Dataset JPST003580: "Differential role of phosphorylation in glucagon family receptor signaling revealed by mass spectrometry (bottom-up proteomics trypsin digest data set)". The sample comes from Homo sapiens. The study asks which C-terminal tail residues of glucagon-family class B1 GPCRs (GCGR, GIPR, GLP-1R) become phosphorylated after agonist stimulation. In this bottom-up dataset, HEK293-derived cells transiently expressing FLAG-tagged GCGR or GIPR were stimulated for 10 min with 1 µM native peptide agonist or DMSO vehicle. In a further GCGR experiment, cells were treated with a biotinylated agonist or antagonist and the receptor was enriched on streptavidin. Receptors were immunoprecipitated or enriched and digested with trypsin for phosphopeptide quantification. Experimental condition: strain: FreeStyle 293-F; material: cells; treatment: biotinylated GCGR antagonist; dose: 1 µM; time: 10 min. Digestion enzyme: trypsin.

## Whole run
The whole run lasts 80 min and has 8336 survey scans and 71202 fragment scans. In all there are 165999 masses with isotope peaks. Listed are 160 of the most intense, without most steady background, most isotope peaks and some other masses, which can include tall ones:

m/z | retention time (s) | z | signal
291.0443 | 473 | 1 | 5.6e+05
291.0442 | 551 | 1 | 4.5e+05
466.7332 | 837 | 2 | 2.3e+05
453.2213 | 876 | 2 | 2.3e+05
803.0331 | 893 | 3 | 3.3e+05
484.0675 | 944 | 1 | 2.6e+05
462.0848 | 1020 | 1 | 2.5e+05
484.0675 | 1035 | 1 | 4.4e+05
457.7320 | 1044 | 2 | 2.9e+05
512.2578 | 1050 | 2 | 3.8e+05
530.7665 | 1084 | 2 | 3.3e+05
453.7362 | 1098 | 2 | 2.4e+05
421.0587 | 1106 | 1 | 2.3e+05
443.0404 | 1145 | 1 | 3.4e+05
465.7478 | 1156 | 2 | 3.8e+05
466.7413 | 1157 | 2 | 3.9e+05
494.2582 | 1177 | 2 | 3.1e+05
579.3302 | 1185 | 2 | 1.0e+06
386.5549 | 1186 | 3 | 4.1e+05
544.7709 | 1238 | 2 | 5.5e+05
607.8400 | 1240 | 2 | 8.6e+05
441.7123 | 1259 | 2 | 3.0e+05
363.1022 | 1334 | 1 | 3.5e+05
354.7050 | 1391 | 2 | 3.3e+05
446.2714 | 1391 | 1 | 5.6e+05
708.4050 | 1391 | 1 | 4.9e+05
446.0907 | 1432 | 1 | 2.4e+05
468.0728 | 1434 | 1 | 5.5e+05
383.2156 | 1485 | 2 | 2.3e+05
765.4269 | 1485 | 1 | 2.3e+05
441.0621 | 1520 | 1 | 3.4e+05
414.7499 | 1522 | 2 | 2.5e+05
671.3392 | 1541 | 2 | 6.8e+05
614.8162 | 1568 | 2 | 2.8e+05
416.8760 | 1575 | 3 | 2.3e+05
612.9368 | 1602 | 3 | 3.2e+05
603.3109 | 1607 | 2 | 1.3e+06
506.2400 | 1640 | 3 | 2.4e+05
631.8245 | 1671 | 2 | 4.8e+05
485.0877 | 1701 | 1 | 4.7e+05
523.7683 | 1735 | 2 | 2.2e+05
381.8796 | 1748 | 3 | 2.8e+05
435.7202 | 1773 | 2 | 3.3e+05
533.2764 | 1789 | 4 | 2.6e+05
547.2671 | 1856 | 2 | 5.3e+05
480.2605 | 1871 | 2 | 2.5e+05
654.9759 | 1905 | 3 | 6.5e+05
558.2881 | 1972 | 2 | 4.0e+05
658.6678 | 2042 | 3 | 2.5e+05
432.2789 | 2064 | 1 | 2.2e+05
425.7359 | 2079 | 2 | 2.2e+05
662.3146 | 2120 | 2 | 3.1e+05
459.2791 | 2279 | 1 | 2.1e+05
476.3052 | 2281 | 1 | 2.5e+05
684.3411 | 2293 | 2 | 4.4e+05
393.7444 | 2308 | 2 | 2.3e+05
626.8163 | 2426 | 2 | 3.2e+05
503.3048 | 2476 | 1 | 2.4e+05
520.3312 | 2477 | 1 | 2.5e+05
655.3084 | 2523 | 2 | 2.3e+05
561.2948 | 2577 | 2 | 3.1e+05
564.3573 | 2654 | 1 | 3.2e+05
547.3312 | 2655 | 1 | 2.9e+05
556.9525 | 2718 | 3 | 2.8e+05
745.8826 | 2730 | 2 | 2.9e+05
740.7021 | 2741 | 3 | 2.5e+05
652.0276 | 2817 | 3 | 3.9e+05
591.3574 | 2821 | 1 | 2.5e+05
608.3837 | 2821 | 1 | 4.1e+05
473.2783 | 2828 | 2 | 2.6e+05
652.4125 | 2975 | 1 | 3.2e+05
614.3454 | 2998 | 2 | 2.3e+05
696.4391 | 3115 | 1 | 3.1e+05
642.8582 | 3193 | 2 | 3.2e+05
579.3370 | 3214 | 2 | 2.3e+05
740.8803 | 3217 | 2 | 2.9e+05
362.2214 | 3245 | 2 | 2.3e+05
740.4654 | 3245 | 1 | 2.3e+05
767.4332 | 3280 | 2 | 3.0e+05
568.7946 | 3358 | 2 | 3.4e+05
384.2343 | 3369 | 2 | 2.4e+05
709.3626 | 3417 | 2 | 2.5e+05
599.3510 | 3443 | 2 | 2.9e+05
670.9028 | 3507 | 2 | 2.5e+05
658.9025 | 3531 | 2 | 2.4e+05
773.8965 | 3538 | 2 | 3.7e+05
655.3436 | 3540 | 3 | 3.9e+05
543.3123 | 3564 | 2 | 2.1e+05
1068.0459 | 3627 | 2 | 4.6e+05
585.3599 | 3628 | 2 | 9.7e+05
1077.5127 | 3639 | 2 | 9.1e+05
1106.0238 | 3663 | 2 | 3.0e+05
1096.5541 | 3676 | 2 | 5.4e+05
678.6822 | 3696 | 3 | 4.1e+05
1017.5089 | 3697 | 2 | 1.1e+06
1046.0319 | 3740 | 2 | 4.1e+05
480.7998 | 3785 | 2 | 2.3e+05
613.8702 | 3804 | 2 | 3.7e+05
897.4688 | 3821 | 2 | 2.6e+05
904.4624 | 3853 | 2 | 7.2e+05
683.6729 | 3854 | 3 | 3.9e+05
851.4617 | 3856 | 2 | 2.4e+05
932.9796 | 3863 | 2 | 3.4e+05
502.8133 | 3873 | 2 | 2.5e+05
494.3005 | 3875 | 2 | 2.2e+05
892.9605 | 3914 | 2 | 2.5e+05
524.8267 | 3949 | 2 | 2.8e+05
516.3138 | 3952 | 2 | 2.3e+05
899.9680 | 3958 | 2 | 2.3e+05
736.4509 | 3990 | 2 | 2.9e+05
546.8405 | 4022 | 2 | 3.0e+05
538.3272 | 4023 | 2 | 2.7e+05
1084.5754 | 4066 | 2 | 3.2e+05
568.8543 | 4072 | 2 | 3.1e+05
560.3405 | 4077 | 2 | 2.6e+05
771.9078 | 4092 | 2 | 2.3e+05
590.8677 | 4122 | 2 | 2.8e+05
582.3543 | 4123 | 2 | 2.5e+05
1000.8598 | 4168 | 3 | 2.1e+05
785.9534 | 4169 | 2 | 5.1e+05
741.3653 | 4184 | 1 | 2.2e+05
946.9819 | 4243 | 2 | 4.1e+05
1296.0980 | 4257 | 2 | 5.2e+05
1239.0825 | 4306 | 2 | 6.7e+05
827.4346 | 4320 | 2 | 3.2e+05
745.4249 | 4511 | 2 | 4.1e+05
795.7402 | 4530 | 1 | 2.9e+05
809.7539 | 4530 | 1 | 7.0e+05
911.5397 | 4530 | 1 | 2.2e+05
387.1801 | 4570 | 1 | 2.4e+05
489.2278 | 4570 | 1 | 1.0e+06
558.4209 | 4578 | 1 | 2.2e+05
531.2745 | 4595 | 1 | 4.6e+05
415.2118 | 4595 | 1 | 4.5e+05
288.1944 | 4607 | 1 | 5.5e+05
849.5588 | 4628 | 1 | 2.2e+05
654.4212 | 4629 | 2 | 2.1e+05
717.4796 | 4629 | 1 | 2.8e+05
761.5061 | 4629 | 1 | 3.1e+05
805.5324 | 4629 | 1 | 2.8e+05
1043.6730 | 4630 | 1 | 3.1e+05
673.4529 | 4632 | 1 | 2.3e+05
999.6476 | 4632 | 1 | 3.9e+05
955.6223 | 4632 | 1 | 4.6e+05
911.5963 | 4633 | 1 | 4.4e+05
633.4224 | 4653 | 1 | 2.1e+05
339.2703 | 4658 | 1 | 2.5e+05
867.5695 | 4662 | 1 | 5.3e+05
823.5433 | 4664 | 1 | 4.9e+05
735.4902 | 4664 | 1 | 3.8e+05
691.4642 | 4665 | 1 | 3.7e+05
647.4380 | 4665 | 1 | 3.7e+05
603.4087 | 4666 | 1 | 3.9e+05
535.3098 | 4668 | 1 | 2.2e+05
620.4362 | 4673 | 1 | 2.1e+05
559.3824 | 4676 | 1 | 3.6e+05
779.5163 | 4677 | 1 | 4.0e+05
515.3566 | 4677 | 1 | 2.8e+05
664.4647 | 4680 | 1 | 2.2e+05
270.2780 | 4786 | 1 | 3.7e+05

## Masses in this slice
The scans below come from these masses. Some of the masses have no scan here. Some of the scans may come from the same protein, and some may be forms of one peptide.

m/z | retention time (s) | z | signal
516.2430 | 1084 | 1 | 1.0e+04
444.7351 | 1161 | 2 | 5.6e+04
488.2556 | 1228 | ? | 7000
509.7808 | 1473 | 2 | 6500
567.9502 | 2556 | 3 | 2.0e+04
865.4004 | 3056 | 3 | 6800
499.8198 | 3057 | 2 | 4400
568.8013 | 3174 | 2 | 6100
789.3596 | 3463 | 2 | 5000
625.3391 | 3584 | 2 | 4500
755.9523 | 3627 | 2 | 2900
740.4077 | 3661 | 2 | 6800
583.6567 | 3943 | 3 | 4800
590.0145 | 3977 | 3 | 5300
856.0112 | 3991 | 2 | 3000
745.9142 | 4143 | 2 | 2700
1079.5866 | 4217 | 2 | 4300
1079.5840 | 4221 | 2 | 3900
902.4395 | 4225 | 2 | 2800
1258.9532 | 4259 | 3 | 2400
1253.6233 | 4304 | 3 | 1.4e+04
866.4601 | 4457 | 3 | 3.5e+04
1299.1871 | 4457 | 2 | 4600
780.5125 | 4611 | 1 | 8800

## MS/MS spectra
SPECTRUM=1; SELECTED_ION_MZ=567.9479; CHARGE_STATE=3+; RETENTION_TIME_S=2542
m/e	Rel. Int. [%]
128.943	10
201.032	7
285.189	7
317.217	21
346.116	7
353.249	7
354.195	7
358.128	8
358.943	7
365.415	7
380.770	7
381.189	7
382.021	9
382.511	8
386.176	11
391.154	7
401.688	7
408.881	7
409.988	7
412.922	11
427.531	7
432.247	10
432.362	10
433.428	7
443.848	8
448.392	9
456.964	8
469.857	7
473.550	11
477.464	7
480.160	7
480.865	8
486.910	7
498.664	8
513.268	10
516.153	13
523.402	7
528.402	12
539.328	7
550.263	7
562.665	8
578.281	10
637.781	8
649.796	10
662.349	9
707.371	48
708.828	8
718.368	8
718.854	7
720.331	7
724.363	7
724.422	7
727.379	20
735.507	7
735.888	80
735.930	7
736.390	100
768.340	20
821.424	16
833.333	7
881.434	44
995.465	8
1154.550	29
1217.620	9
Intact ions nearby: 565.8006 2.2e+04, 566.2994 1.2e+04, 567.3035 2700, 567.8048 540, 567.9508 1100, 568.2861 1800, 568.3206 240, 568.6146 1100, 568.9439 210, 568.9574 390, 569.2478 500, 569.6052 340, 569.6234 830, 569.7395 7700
Peak assignments:
317.217: y_2 +LK(cam)
432.247: y_3 +D
707.371: y_5 +FQ
354.195: y_5^2+
821.424: y_6 +N
1217.620: y_10
735.888: y_12^2+ +PR
768.340: b_7
881.434: b_8 +L
995.465: b_9 +N
727.379: y_12-NH3^2+
736.390: y_12^2+ M+1
Putative peptide: AC(cam)PRPEGLNFQDLK(cam) - less likely
From: Replication protein A 32 kDa subunit (RPA2, P15927), if the peptide is right

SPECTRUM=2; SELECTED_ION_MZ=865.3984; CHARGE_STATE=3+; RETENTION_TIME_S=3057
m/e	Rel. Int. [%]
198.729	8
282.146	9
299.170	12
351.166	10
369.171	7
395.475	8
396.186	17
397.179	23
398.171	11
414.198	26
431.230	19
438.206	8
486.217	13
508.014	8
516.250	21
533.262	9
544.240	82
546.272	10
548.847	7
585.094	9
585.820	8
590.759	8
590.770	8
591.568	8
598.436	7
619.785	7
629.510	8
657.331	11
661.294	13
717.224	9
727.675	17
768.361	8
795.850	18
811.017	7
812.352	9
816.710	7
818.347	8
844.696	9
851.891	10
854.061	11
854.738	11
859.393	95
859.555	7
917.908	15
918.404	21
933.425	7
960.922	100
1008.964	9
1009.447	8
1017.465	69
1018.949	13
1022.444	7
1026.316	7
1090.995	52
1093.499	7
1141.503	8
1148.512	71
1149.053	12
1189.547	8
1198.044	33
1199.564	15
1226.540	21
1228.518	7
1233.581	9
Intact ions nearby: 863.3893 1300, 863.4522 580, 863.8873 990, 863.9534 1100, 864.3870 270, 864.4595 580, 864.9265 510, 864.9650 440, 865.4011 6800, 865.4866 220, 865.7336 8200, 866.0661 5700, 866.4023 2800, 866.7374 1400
Peak assignments:
546.272: y_4
661.294: y_5 +D
1226.540: y_10
960.922: y_16^2+
1017.465: y_17^2+ +L
1090.995: y_18^2+ +F
1148.512: y_19^2+ +D
1198.044: y_20^2+ +V
1233.581: y_21^2+ +A
299.170: b_3 +QAV
414.198: b_4 +D
1008.964: y_17-NH3^2+
1189.547: y_20-NH3^2+
282.146: b_3-NH3
396.186: b_4-H2O
544.240: b_5-NH3
657.331: b_6-NH3
619.785: b_11-NH3^2+
851.891: b_15-NH3^2+
859.393: p-H2O^3+
Putative peptide: QAVDFLSNEGH(cam)IYSTVDDDHFK - more likely than not
From: Replication protein A 32 kDa subunit (RPA2, P15927), if the peptide is right

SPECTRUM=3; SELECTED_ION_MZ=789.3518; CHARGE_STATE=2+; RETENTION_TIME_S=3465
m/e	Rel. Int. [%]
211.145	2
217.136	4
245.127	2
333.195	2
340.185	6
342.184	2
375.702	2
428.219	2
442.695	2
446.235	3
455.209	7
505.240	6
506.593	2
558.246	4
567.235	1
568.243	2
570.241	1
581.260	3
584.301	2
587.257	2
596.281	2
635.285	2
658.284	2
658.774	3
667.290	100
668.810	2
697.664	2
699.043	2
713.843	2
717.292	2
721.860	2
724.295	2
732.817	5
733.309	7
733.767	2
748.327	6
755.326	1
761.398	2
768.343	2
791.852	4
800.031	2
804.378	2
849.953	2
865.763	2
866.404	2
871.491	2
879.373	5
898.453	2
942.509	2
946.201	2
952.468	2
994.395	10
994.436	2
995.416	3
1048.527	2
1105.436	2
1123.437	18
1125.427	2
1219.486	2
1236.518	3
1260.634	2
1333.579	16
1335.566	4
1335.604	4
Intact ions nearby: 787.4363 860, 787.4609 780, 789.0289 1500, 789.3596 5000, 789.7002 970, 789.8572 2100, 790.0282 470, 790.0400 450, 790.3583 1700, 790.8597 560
Peak assignments:
505.240: y_4
748.327: y_6 +NE
879.373: y_7 +M
994.395: y_8 +D
1123.437: y_9 +E
1236.518: y_10 +L
1333.579: y_11 +P
667.290: y_11^2+
732.817: y_12^2+ +M
342.184: b_3 +IMP
1105.436: y_9-H2O
1219.486: y_10-NH3
658.284: y_11-H2O^2+
658.774: y_11-NH3^2+
724.295: y_12-NH3^2+
217.136: a_2
211.145: internal PL
340.185: internal PLE
Putative peptide: IMPLEDMNEFTTH - almost certain
From: Replication protein A 32 kDa subunit (RPA2, P15927)

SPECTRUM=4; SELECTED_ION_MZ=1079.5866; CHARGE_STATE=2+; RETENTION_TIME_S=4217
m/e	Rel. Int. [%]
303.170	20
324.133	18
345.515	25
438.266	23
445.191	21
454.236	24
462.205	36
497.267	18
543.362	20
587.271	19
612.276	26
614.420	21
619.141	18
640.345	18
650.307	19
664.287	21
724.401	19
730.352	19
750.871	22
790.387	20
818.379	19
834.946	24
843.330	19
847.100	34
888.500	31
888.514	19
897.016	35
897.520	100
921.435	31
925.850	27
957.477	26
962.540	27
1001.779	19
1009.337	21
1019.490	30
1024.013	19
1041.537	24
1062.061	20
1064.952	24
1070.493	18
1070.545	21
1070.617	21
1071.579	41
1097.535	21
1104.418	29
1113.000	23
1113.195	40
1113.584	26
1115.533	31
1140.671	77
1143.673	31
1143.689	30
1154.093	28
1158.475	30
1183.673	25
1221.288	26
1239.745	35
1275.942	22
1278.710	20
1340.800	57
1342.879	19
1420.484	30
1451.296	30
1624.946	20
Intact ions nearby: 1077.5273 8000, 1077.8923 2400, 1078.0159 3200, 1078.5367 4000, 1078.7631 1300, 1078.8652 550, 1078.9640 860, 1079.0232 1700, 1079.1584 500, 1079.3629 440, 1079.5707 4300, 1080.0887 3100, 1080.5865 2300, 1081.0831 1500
Peak assignments:
1140.671: y_10
1239.745: y_11 +V
1340.800: y_12 +T
1624.946: y_15 +NGL
897.016: y_17^2+ +PA
962.540: y_18^2+ +M
818.379: b_8
888.500: y_17-NH3^2+
445.191: b_4-H2O
Putative peptide: SFMPANGLTVAQNQVLNLIK - more likely than not
From: Replication protein A 32 kDa subunit (RPA2, P15927), if the peptide is right

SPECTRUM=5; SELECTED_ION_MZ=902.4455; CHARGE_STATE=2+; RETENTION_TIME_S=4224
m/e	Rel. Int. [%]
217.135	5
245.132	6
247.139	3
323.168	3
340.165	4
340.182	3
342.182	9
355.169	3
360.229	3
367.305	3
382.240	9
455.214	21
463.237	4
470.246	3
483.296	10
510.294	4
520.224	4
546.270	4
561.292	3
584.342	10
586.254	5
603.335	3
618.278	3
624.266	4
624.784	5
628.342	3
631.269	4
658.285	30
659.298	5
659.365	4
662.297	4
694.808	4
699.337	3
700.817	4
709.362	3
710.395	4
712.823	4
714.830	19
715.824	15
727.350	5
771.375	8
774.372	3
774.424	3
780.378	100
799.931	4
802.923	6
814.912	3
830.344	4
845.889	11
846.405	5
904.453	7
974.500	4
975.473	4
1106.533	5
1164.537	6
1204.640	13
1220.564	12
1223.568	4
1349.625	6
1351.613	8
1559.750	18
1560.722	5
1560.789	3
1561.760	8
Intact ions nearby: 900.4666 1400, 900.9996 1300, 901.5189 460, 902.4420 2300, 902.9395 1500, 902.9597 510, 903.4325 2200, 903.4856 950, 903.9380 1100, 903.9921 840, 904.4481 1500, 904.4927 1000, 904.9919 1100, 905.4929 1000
Against scan 3, the neutral mass is about 226.19 Da heavier. Recurring here: scan 3's b_3. Moved by the same mass, divided by the ion's charge: that scan's y_6 to 974.500 (y_8 here), y_8 to 1220.564 (y_10 here), y_9 to 1349.625 (y_11 here), y_11 to 1559.750 (y_13 here), y_11^2+ to 780.378 (y_13^2+ here).
Peak assignments:
382.240: y_3 +HIL
483.296: y_4 +T
584.342: y_5 +T
974.500: y_8 +NEF
1220.564: y_10 +DM
1349.625: y_11 +E
1559.750: y_13 +PL
780.378: y_13^2+
845.889: y_14^2+ +M
245.132: b_2 +IM
342.182: b_3 +P
699.337: b_6 +LED
771.375: y_13-H2O^2+
217.135: a_2
340.165: internal TTH
455.214: internal PLED
586.254: internal PLEDM
Putative peptide: IMPLEDMNEFTTHIL - highly likely
From: Replication protein A 32 kDa subunit (RPA2, P15927)

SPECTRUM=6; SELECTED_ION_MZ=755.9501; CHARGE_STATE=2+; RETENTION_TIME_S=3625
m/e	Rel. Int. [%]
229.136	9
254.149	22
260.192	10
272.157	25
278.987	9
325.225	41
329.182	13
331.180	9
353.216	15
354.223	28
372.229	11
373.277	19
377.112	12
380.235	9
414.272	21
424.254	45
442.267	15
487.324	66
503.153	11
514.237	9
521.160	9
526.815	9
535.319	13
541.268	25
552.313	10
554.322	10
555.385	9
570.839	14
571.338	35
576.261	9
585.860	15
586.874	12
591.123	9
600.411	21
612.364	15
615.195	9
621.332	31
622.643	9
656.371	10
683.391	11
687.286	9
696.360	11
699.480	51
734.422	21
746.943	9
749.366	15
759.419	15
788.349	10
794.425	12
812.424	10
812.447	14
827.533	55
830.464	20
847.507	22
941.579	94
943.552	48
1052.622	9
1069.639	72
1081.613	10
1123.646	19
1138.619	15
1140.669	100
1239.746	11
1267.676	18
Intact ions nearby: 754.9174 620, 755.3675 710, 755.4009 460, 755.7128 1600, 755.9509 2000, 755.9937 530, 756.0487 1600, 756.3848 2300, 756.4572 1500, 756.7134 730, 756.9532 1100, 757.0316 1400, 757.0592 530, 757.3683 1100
Peak assignments:
373.277: y_3 +LIK
487.324: y_4 +N
600.411: y_5 +L
699.480: y_6 +V
827.533: y_7 +Q
414.272: y_7^2+
941.579: y_8 +N
1069.639: y_9 +Q
535.319: y_9^2+
1140.669: y_10 +A
570.839: y_10^2+
1239.746: y_11 +V
272.157: b_3 +GLT
442.267: b_5 +VA
812.424: b_8 +QNQ
1138.619: b_11 +VLN
1052.622: y_9-NH3
526.815: y_9-NH3^2+
1123.646: y_10-NH3
254.149: b_3-H2O
353.216: b_4-H2O
424.254: b_5-H2O
552.313: b_6-H2O
794.425: b_8-H2O
746.943: p-H2O^2+
Putative peptide: GLTVAQNQVLNLIK - almost certain
From: Replication protein A 32 kDa subunit (RPA2, P15927)

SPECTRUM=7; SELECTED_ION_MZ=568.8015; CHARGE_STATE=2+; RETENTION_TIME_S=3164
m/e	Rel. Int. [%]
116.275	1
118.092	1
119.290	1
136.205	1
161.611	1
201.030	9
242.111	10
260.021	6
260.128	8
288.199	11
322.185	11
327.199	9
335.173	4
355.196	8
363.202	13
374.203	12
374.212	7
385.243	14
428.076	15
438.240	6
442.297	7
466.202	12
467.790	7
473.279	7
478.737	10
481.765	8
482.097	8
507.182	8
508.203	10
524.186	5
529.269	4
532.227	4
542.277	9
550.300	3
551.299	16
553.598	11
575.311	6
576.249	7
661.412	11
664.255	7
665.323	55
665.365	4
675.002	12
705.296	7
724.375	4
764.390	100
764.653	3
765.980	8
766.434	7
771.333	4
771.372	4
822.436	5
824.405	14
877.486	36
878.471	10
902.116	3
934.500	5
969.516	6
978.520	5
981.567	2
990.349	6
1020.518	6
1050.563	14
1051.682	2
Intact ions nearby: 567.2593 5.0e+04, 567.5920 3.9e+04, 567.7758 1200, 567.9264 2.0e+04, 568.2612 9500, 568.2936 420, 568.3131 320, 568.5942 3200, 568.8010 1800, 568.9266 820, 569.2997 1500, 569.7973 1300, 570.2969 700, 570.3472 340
Peak assignments:
322.185: y_2 +FR
550.300: y_4 +EV
665.323: y_5 +D
764.390: y_6 +V
877.486: y_7 +L
978.520: y_8 +T
260.128: b_3 +SAT
242.111: b_3-H2O
355.196: b_4-H2O
385.243: internal ATLV
Putative peptide: SATLVDEVFR - almost certain
From: Replication protein A 32 kDa subunit (RPA2, P15927)

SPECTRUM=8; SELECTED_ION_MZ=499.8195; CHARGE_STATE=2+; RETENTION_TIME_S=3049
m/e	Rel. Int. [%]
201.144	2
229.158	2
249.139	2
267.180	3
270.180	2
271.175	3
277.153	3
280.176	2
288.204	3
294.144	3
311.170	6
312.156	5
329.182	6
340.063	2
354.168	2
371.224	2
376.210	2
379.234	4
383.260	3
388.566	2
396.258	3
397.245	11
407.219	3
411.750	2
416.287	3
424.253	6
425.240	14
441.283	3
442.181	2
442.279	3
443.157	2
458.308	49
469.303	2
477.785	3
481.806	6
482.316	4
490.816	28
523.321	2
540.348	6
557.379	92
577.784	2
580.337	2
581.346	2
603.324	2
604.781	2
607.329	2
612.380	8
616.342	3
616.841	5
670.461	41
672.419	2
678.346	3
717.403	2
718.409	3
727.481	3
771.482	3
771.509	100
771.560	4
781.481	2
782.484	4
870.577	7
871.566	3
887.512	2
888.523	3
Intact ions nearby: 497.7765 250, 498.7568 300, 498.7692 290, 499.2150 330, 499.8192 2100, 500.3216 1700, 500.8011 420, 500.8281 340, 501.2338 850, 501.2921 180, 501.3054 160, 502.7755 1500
Peak assignments:
288.204: y_2 +IR
458.308: y_4 +GI
557.379: y_5 +V
670.461: y_6 +I
771.509: y_7 +T
870.577: y_8 +V
329.182: b_3 +QVT
271.175: y_2-NH3
441.283: y_4-NH3
540.348: y_5-NH3
311.170: b_3-H2O
312.156: b_3-NH3
424.253: b_4-H2O
425.240: b_4-NH3
523.321: b_5-H2O
490.816: p-H2O^2+
270.180: internal IVG
Putative peptide: QVTIVGIIR - almost certain
From: Replication protein A 32 kDa subunit (RPA2, P15927)

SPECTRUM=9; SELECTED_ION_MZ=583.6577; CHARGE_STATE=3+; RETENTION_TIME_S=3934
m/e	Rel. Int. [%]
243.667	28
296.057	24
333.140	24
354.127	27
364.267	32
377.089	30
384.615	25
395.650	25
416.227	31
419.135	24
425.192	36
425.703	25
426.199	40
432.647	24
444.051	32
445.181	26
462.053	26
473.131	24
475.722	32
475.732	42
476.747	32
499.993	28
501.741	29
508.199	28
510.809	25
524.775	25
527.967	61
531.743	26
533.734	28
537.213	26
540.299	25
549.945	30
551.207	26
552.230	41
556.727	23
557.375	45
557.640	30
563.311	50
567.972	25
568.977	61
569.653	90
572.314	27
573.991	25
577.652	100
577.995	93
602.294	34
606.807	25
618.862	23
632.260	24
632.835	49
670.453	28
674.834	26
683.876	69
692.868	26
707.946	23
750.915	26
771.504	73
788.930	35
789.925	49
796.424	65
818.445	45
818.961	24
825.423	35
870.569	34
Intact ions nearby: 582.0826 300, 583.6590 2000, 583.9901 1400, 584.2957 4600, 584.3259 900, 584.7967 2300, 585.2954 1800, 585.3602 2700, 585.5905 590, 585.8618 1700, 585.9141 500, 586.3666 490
Peak assignments:
557.375: y_5
670.453: y_6 +I
771.504: y_7 +T
870.569: y_8 +V
789.925: y_14^2+
818.445: y_15^2+ +G
551.207: b_5
577.652: p-H2O^3+
Putative peptide: IGNVEISQVTIVGIIR and a calcium ion in place of two protons (+37.947 Da), position not fixed by the fragments - about even
From: Replication protein A 32 kDa subunit (RPA2, P15927), if the peptide is right

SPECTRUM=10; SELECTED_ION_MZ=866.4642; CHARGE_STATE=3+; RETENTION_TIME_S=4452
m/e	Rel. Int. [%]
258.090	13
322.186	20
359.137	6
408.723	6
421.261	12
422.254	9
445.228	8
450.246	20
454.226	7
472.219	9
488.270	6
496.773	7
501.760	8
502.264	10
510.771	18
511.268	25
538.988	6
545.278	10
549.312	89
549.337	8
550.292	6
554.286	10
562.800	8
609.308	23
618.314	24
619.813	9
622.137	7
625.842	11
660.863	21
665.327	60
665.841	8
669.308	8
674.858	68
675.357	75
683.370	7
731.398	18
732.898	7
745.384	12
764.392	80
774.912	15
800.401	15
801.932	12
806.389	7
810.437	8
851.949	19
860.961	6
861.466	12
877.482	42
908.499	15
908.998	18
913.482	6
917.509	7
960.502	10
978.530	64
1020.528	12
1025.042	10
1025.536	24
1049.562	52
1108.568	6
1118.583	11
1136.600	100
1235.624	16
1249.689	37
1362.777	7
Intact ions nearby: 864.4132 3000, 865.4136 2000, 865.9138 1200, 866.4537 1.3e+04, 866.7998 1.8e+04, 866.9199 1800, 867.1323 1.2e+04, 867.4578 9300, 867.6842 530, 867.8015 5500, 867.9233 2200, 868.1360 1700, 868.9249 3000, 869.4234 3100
Against scan 7, this peptide measures about 1460.78 Da heavier. Shared peaks include that scan's y_2, y_4, y_5, y_6, y_7 and y_8.
Peak assignments:
322.186: y_2 +FR
421.261: y_3 +V
550.292: y_4 +E
665.327: y_5 +D
764.392: y_6 +V
877.482: y_7 +L
978.530: y_8 +T
1049.562: y_9 +A
1136.600: y_10 +S
1249.689: y_11 +L
1362.777: y_12 +L
1025.042: y_18^2+
450.246: b_4
549.312: b_5 +V
806.389: b_7 +PC(cam)
454.226: b_8^2+ +T
1020.528: b_9 +I
510.771: b_9^2+
554.286: b_10^2+ +S
1235.624: b_11 +Q
618.314: b_11^2+
674.858: b_12^2+ +L
731.398: b_13^2+ +L
774.912: b_14^2+ +S
810.437: b_15^2+ +A
860.961: b_16^2+ +T
917.509: b_17^2+ +L
960.502: y_8-H2O
1118.583: y_10-H2O
445.228: b_8-H2O^2+
501.760: b_9-H2O^2+
502.264: b_9-NH3^2+
545.278: b_10-H2O^2+
609.308: b_11-H2O^2+
665.841: b_12-H2O^2+
801.932: b_15-NH3^2+
851.949: b_16-H2O^2+
908.499: b_17-H2O^2+
908.998: b_17-NH3^2+
422.254: a_4
258.090: internal PC(cam)
359.137: internal PC(cam)T
675.357: b_12^2+ M+1
861.466: b_16^2+ M+1
1025.536: y_18^2+ M+1
Putative peptide: AQHIVPC(cam)TISQLLSATLVDEVFR - almost certain
From: Replication protein A 32 kDa subunit (RPA2, P15927)

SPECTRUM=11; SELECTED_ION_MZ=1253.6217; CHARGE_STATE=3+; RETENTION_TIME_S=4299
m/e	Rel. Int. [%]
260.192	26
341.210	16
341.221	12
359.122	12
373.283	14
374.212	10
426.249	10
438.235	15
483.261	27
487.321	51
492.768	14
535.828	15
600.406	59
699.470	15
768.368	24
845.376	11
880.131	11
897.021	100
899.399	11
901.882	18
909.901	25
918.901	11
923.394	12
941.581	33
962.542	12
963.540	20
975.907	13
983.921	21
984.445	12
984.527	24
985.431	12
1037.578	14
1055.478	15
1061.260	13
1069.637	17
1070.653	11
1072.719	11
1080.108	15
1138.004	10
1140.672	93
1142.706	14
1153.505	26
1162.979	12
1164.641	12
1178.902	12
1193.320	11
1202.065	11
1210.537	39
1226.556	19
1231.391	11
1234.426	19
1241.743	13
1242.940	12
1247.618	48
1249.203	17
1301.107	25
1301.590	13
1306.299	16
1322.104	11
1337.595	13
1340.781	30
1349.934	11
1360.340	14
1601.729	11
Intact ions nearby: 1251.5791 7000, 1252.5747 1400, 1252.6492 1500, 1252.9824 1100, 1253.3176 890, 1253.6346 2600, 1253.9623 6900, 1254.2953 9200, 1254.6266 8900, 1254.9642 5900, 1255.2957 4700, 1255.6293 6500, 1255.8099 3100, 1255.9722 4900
Against scan 6, this peptide measures about 2247.96 Da heavier. The peaks in common include scan 6's y_3, y_4, y_5, y_6, y_8, y_9 and y_10.
Peak assignments:
260.192: y_2 +IK
373.283: y_3 +L
487.321: y_4 +N
600.406: y_5 +L
699.470: y_6 +V
941.581: y_8 +NQ
1069.637: y_9 +Q
1140.672: y_10 +A
1340.781: y_12 +TV
897.021: y_17^2+
962.542: y_18^2+ +M
483.261: b_5
768.368: b_8 +PGM
984.445: b_10 +SE
1055.478: b_11 +A
1226.556: b_13 +GN
1601.729: b_17
1247.618: p-H2O^3+
341.221: internal QVL
Putative peptide: APISNPGMSEAGNFGGNSFMPANGLTVAQNQVLNLIK - highly likely
From: Replication protein A 32 kDa subunit (RPA2, P15927)

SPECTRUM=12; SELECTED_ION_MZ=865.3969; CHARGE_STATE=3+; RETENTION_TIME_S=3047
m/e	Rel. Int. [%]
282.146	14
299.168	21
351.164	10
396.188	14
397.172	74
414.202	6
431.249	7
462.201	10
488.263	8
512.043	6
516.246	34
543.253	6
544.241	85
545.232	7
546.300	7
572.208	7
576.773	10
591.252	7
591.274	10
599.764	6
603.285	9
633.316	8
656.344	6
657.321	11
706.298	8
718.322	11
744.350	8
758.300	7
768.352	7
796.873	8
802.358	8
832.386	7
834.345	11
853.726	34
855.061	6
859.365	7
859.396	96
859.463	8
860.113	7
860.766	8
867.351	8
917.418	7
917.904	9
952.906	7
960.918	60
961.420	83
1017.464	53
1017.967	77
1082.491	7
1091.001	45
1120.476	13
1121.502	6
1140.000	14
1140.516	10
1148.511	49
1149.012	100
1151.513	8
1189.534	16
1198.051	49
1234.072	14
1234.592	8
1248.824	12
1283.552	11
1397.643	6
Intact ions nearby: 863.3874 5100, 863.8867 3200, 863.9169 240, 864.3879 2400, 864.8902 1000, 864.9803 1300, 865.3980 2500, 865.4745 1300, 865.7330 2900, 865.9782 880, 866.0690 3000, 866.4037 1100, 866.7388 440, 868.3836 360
Peak assignments:
488.263: y_3 +H(cam)FK
603.285: y_4 +D
718.322: y_5 +D
1120.476: y_9
1283.552: y_10 +Y
917.418: y_15^2+
960.918: y_16^2+ +S
1017.464: y_17^2+ +L
1091.001: y_18^2+ +F
1148.511: y_19^2+ +D
1198.051: y_20^2+ +V
299.168: b_3 +QAV
414.202: b_4 +D
1082.491: y_18-NH3^2+
1140.000: y_19-NH3^2+
1189.534: y_20-NH3^2+
282.146: b_3-NH3
396.188: b_4-H2O
397.172: b_4-NH3
543.253: b_5-H2O
544.241: b_5-NH3
656.344: b_6-H2O
657.321: b_6-NH3
744.350: b_7-NH3
591.274: b_11-NH3^2+
859.396: p-H2O^3+
572.208: internal DDH(cam)F
961.420: y_16^2+ M+1
1017.967: y_17^2+ M+1
1149.012: y_19^2+ M+1
Putative peptide: QAVDFLSNEGHIYSTVDDDH(cam)FK - more likely than not
From: Replication protein A 32 kDa subunit (RPA2, P15927), if the peptide is right

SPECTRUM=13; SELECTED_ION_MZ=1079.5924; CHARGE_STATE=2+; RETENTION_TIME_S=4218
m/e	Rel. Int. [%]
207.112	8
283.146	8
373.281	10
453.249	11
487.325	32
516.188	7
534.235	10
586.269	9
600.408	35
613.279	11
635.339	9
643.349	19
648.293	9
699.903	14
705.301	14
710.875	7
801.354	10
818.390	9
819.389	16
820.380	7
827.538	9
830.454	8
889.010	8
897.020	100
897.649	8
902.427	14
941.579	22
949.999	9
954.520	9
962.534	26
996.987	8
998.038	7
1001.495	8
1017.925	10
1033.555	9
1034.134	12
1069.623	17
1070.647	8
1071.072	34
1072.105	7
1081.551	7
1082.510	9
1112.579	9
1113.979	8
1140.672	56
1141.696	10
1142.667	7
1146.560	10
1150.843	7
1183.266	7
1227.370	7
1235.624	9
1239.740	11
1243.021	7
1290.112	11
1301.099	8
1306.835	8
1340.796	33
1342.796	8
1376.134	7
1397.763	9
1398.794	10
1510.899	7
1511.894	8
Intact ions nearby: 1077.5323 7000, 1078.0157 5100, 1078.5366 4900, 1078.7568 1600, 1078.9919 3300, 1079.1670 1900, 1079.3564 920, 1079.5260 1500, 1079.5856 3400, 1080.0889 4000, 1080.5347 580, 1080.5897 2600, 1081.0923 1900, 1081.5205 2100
Relative to scan 6, this peptide measures about 647.28 Da heavier. Shared peaks include that scan's y_3, y_4, y_5, y_7, y_8, y_9, y_10 and y_11.
Peak assignments:
373.281: y_3 +LIK
487.325: y_4 +N
600.408: y_5 +L
827.538: y_7 +QV
941.579: y_8 +N
1069.623: y_9 +Q
1140.672: y_10 +A
1239.740: y_11 +V
1340.796: y_12 +T
1510.899: y_14 +GL
897.020: y_17^2+ +PAN
962.534: y_18^2+ +M
534.235: b_5
705.301: b_7 +NG
818.390: b_8 +L
801.354: b_8-NH3
207.112: a_2
1071.072: p-NH3^2+
453.249: internal PANGL
1511.894: y_14 M+1
Putative peptide: SFMPANGLTVAQNQVLNLIK - almost certain
From: Replication protein A 32 kDa subunit (RPA2, P15927)

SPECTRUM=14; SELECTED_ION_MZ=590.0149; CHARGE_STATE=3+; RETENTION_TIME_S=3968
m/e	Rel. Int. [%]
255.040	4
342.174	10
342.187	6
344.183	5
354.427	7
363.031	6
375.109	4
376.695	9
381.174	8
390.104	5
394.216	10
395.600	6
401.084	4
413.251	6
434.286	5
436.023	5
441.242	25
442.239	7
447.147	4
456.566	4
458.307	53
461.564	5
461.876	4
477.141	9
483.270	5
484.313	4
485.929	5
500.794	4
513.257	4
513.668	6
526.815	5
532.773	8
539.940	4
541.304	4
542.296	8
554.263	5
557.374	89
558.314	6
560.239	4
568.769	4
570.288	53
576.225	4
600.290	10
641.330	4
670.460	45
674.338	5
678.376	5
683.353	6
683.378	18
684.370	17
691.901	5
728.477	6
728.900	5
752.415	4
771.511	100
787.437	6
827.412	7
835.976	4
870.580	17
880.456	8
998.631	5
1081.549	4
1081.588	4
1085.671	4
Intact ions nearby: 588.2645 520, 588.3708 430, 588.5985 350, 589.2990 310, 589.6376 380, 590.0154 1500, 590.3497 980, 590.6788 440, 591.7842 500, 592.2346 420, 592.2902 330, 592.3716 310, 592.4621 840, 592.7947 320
Compared with scan 8, this peptide measures about 769.40 Da heavier. The peaks in common include that scan's y_4, y_5, y_6, y_7 and y_8.
Peak assignments:
458.307: y_4
557.374: y_5 +V
670.460: y_6 +I
771.511: y_7 +T
870.580: y_8 +V
998.631: y_9 +Q
1085.671: y_10 +S
342.174: b_3 +(cam)-IGN
441.242: b_4 +V
570.288: b_5 +E
683.378: b_6 +I
880.456: b_8-H2O
1081.549: b_10-NH3
413.251: a_4
542.296: a_5
Putative peptide: (cam)-IGNVEISQVTIVGIIR - more likely than not
From: Replication protein A 32 kDa subunit (RPA2, P15927), if the peptide is right

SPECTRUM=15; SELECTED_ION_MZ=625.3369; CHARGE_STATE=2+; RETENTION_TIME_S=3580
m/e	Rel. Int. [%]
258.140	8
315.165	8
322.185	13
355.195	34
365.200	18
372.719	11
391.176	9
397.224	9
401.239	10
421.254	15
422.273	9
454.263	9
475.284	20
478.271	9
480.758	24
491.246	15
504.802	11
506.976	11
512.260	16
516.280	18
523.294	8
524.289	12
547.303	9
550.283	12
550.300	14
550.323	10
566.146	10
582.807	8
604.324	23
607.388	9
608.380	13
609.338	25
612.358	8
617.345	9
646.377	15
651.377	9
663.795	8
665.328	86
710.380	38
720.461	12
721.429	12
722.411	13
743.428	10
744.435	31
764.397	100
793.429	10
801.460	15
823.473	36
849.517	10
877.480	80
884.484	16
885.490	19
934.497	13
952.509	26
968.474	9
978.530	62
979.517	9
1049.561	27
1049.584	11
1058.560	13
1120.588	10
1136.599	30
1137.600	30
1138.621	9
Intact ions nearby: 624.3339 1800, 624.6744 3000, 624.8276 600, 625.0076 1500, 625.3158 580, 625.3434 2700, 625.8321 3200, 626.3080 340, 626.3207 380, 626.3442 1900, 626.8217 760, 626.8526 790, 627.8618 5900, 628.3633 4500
Against scan 7, the neutral mass is about 113.07 Da heavier. Shared peaks include scan 7's y_2, y_4, y_5, y_6, y_7 and y_8.
Peak assignments:
322.185: y_2 +FR
421.254: y_3 +V
550.300: y_4 +E
665.328: y_5 +D
764.397: y_6 +V
877.480: y_7 +L
978.530: y_8 +T
1049.561: y_9 +A
1136.599: y_10 +S
480.758: y_8-H2O^2+
516.280: y_9-H2O^2+
355.195: b_4-H2O
1137.600: y_10 M+1
Putative peptide: LSATLVDEVFR - highly likely
From: Replication protein A 32 kDa subunit (RPA2, P15927)

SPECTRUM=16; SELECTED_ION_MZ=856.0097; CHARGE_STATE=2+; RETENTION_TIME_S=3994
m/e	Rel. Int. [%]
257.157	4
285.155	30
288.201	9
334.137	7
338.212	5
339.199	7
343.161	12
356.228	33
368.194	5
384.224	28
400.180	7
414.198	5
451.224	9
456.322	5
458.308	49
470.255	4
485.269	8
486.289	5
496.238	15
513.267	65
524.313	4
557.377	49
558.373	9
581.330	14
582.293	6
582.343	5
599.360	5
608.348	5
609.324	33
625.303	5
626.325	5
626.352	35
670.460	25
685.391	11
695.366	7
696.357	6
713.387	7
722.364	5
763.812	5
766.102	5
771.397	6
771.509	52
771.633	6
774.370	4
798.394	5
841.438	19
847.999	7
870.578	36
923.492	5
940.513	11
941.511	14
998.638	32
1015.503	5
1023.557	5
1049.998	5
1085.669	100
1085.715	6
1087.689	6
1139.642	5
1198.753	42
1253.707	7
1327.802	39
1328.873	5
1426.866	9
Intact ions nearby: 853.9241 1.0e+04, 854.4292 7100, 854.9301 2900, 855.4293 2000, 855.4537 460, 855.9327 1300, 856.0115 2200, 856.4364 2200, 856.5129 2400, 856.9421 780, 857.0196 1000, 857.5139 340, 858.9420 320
Against scan 8, this peptide measures about 712.38 Da heavier. Recurring here: that scan's y_2, y_4, y_5, y_6, y_7 and y_8.
Peak assignments:
288.201: y_2 +IR
458.308: y_4 +GI
557.377: y_5 +V
670.460: y_6 +I
771.509: y_7 +T
870.578: y_8 +V
998.638: y_9 +Q
1085.669: y_10 +S
1198.753: y_11 +I
1327.802: y_12 +E
1426.866: y_13 +V
285.155: b_3 +IGN
384.224: b_4 +V
513.267: b_5 +E
626.352: b_6 +I
713.387: b_7 +S
841.438: b_8 +Q
940.513: b_9 +V
1253.707: b_12 +TIV
496.238: b_5-NH3
608.348: b_6-H2O
609.324: b_6-NH3
695.366: b_7-H2O
696.357: b_7-NH3
923.492: b_9-NH3
1023.557: b_10-H2O
257.157: a_3
356.228: a_4
485.269: a_5
685.391: a_7
343.161: internal NVE
400.180: internal GNVE
Putative peptide: IGNVEISQVTIVGIIR - almost certain
From: Replication protein A 32 kDa subunit (RPA2, P15927)

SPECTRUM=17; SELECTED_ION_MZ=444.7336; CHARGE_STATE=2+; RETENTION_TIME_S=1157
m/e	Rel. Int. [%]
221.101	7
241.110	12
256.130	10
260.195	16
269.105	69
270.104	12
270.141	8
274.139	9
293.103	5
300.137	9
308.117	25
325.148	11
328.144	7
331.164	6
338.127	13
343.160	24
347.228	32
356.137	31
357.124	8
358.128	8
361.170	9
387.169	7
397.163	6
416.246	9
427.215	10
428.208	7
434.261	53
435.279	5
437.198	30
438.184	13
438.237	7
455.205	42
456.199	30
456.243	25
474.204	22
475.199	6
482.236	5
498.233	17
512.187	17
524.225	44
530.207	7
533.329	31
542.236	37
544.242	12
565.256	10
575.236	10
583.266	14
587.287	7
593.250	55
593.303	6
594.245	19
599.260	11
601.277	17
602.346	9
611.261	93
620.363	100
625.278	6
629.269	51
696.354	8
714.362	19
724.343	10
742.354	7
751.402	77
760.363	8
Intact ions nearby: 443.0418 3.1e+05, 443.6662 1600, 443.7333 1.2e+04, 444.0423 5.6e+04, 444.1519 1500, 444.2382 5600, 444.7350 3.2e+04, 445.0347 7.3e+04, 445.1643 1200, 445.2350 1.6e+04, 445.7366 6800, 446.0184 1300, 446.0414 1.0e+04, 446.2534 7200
Peak assignments:
260.195: y_2 +IK
347.228: y_3 +S
434.261: y_4 +S
533.329: y_5 +V
620.363: y_6 +S
751.402: y_7 +M
269.105: b_2 +HM
356.137: b_3 +S
455.205: b_4 +V
542.236: b_5 +S
629.269: b_6 +S
742.354: b_7 +I
416.246: y_4-H2O
602.346: y_6-H2O
338.127: b_3-H2O
437.198: b_4-H2O
524.225: b_5-H2O
611.261: b_6-H2O
724.343: b_7-H2O
241.110: a_2
328.144: a_3
601.277: a_6
714.362: a_7
256.130: internal SVS-H2O
274.139: internal SVS
361.170: internal SVSS
Putative peptide: HMSVSSIK - almost certain
From: Replication protein A 32 kDa subunit (RPA2, P15927)

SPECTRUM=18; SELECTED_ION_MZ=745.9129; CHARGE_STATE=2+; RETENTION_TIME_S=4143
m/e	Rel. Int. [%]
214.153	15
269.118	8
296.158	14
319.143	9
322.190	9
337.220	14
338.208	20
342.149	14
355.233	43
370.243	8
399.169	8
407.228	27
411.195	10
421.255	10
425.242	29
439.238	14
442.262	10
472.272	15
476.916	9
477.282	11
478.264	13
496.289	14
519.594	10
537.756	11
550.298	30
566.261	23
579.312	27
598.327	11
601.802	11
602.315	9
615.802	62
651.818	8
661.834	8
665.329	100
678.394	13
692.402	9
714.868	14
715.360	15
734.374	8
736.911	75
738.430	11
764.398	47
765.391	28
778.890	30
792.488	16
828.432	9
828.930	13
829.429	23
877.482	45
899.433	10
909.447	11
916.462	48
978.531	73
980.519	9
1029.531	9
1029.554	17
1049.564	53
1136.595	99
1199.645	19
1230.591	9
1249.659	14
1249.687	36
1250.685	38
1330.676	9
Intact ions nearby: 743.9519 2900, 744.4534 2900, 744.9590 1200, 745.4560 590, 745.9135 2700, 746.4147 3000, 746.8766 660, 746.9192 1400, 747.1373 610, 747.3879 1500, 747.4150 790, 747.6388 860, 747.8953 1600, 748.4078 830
Compared with scan 15, this peptide measures about 241.15 Da heavier. Shared peaks include scan 15's y_3, y_4, y_5, y_6, y_7, y_8, y_9 and y_10.
Peak assignments:
322.190: y_2 +FR
421.255: y_3 +V
550.298: y_4 +E
665.329: y_5 +D
764.398: y_6 +V
877.482: y_7 +L
439.238: y_7^2+
978.531: y_8 +T
1049.564: y_9 +A
1136.595: y_10 +S
1249.687: y_11 +L
355.233: b_3 +QLL
442.262: b_4 +S
337.220: b_3-H2O
338.208: b_3-NH3
425.242: b_4-NH3
214.153: a_2
736.911: p-H2O^2+
1250.685: y_11 M+1
Putative peptide: QLLSATLVDEVFR - almost certain
From: Replication protein A 32 kDa subunit (RPA2, P15927)

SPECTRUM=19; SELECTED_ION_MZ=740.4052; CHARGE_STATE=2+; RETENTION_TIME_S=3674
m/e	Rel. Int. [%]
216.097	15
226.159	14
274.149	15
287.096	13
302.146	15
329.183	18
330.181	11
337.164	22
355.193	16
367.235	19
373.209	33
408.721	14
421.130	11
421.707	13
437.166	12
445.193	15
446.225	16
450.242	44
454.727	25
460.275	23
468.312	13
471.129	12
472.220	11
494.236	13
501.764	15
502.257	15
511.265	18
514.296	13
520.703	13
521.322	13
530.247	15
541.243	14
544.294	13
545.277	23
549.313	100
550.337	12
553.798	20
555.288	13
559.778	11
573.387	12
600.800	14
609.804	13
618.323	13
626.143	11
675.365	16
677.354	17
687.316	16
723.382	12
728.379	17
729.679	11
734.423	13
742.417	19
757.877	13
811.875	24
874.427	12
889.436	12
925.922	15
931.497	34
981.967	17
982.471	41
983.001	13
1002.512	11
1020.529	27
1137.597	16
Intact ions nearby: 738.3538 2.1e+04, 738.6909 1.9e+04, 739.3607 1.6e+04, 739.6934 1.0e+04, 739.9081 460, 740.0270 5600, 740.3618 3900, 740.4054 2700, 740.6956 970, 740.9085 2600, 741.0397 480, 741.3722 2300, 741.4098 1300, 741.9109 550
Against scan 10, the neutral mass is about 1117.57 Da lighter. Recurring here: scan 10's b_4, b_5, b_9 and b_11^2+.
Peak assignments:
460.275: y_4
931.497: y_8
337.164: b_3 +AQH
450.242: b_4 +I
549.313: b_5 +V
1020.529: b_9
618.323: b_11^2+ +SQ
889.436: b_8-H2O
1002.512: b_9-H2O
501.764: b_9-H2O^2+
502.257: b_9-NH3^2+
545.277: b_10-H2O^2+
609.804: b_11-NH3^2+
521.322: a_5
329.183: internal ISQ
472.220: internal PC(cam)TI
687.316: internal PC(cam)TISQ
Putative peptide: AQHIVPC(cam)TISQLL - more likely than not
From: Replication protein A 32 kDa subunit (RPA2, P15927), if the peptide is right

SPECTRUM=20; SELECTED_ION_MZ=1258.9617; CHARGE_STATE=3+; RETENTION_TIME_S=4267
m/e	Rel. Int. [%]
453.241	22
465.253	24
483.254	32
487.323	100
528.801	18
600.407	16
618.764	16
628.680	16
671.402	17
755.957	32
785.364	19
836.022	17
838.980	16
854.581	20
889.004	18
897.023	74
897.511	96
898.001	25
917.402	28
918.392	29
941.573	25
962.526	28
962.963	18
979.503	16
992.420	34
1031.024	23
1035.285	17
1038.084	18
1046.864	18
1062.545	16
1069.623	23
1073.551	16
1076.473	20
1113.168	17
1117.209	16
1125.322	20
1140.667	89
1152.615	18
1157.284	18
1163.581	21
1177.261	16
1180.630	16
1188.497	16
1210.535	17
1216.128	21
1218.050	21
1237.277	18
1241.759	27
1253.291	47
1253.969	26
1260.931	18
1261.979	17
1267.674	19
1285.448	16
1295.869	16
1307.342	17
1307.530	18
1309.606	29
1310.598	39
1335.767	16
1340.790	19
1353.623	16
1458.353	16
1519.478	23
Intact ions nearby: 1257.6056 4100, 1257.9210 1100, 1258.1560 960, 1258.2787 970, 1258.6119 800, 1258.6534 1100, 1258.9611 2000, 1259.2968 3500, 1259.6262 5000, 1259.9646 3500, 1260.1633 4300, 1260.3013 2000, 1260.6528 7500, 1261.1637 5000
Against scan 11, this peptide measures about 16.02 Da heavier. Recurring here: scan 11's y_4, y_5, y_8, y_9, y_10, y_12, y_17^2+ and y_18^2+.
Peak assignments:
487.323: y_4
600.407: y_5 +L
941.573: y_8 +NQV
1069.623: y_9 +Q
1140.667: y_10 +A
1340.790: y_12 +TV
755.957: y_14^2+ +GL
897.023: y_17^2+ +PAN
962.526: y_18^2+ +M
483.254: b_5
465.253: b_5-H2O
1253.291: p-NH3^3+
453.241: internal PANGL
Putative peptide: APISNPGM(ox)SEAGNFGGNSFMPANGLTVAQNQVLNLIK - about even or APISNPGMSEAGNFGGNSFM(ox)PANGLTVAQNQVLNLIK - less likely
From: Replication protein A 32 kDa subunit (RPA2, P15927)

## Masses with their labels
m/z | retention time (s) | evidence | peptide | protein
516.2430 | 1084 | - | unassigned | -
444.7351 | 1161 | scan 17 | HMSVSSIK | RPA2
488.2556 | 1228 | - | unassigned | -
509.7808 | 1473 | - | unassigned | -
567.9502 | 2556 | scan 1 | AC(cam)PRPEGLNFQDLK(cam) (only a guess) | RPA2, if the peptide is right
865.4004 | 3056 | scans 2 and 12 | QAVDFLSNEGHIYSTVDDDH(cam)FK (uncertain) | RPA2, if the peptide is right
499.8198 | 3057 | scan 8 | QVTIVGIIR | RPA2
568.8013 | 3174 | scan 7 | SATLVDEVFR | RPA2
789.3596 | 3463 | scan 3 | IMPLEDMNEFTTH | RPA2
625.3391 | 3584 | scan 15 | LSATLVDEVFR | RPA2
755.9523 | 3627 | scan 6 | GLTVAQNQVLNLIK | RPA2
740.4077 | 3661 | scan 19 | AQHIVPC(cam)TISQLL (uncertain) | RPA2, if the peptide is right
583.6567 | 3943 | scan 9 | IGNVEISQVTIVGIIR with a calcium ion in place of two protons (+37.947 Da); the site is not settled (only a guess) | RPA2, if the peptide is right
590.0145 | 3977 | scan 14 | (cam)-IGNVEISQVTIVGIIR (uncertain) | RPA2, if the peptide is right
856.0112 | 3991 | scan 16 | IGNVEISQVTIVGIIR | RPA2
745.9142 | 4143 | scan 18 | QLLSATLVDEVFR | RPA2
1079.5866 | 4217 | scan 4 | SFMPANGLTVAQNQVLNLIK (uncertain) | RPA2, if the peptide is right
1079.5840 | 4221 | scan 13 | SFMPANGLTVAQNQVLNLIK | RPA2
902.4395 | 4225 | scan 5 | IMPLEDMNEFTTHIL | RPA2
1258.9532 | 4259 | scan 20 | APISNPGM(ox)SEAGNFGGNSFMPANGLTVAQNQVLNLIK (site uncertain) | RPA2
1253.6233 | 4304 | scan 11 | APISNPGMSEAGNFGGNSFMPANGLTVAQNQVLNLIK | RPA2
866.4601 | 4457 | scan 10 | AQHIVPC(cam)TISQLLSATLVDEVFR | RPA2
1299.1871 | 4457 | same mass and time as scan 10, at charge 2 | AQHIVPC(cam)TISQLLSATLVDEVFR | RPA2
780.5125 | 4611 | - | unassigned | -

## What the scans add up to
- Scans 3, 5, 6, 7, 8, 10, 11, 13, 15, 16, 17, 18 and 20: 12 peptides of Replication protein A 32 kDa subunit (RPA2, P15927). These scans cover residues 43-81, 146-160, 181-217 and 236-243 of its 270 residues. Scans 1, 2, 4, 9, 12, 14 and 19 may belong here too.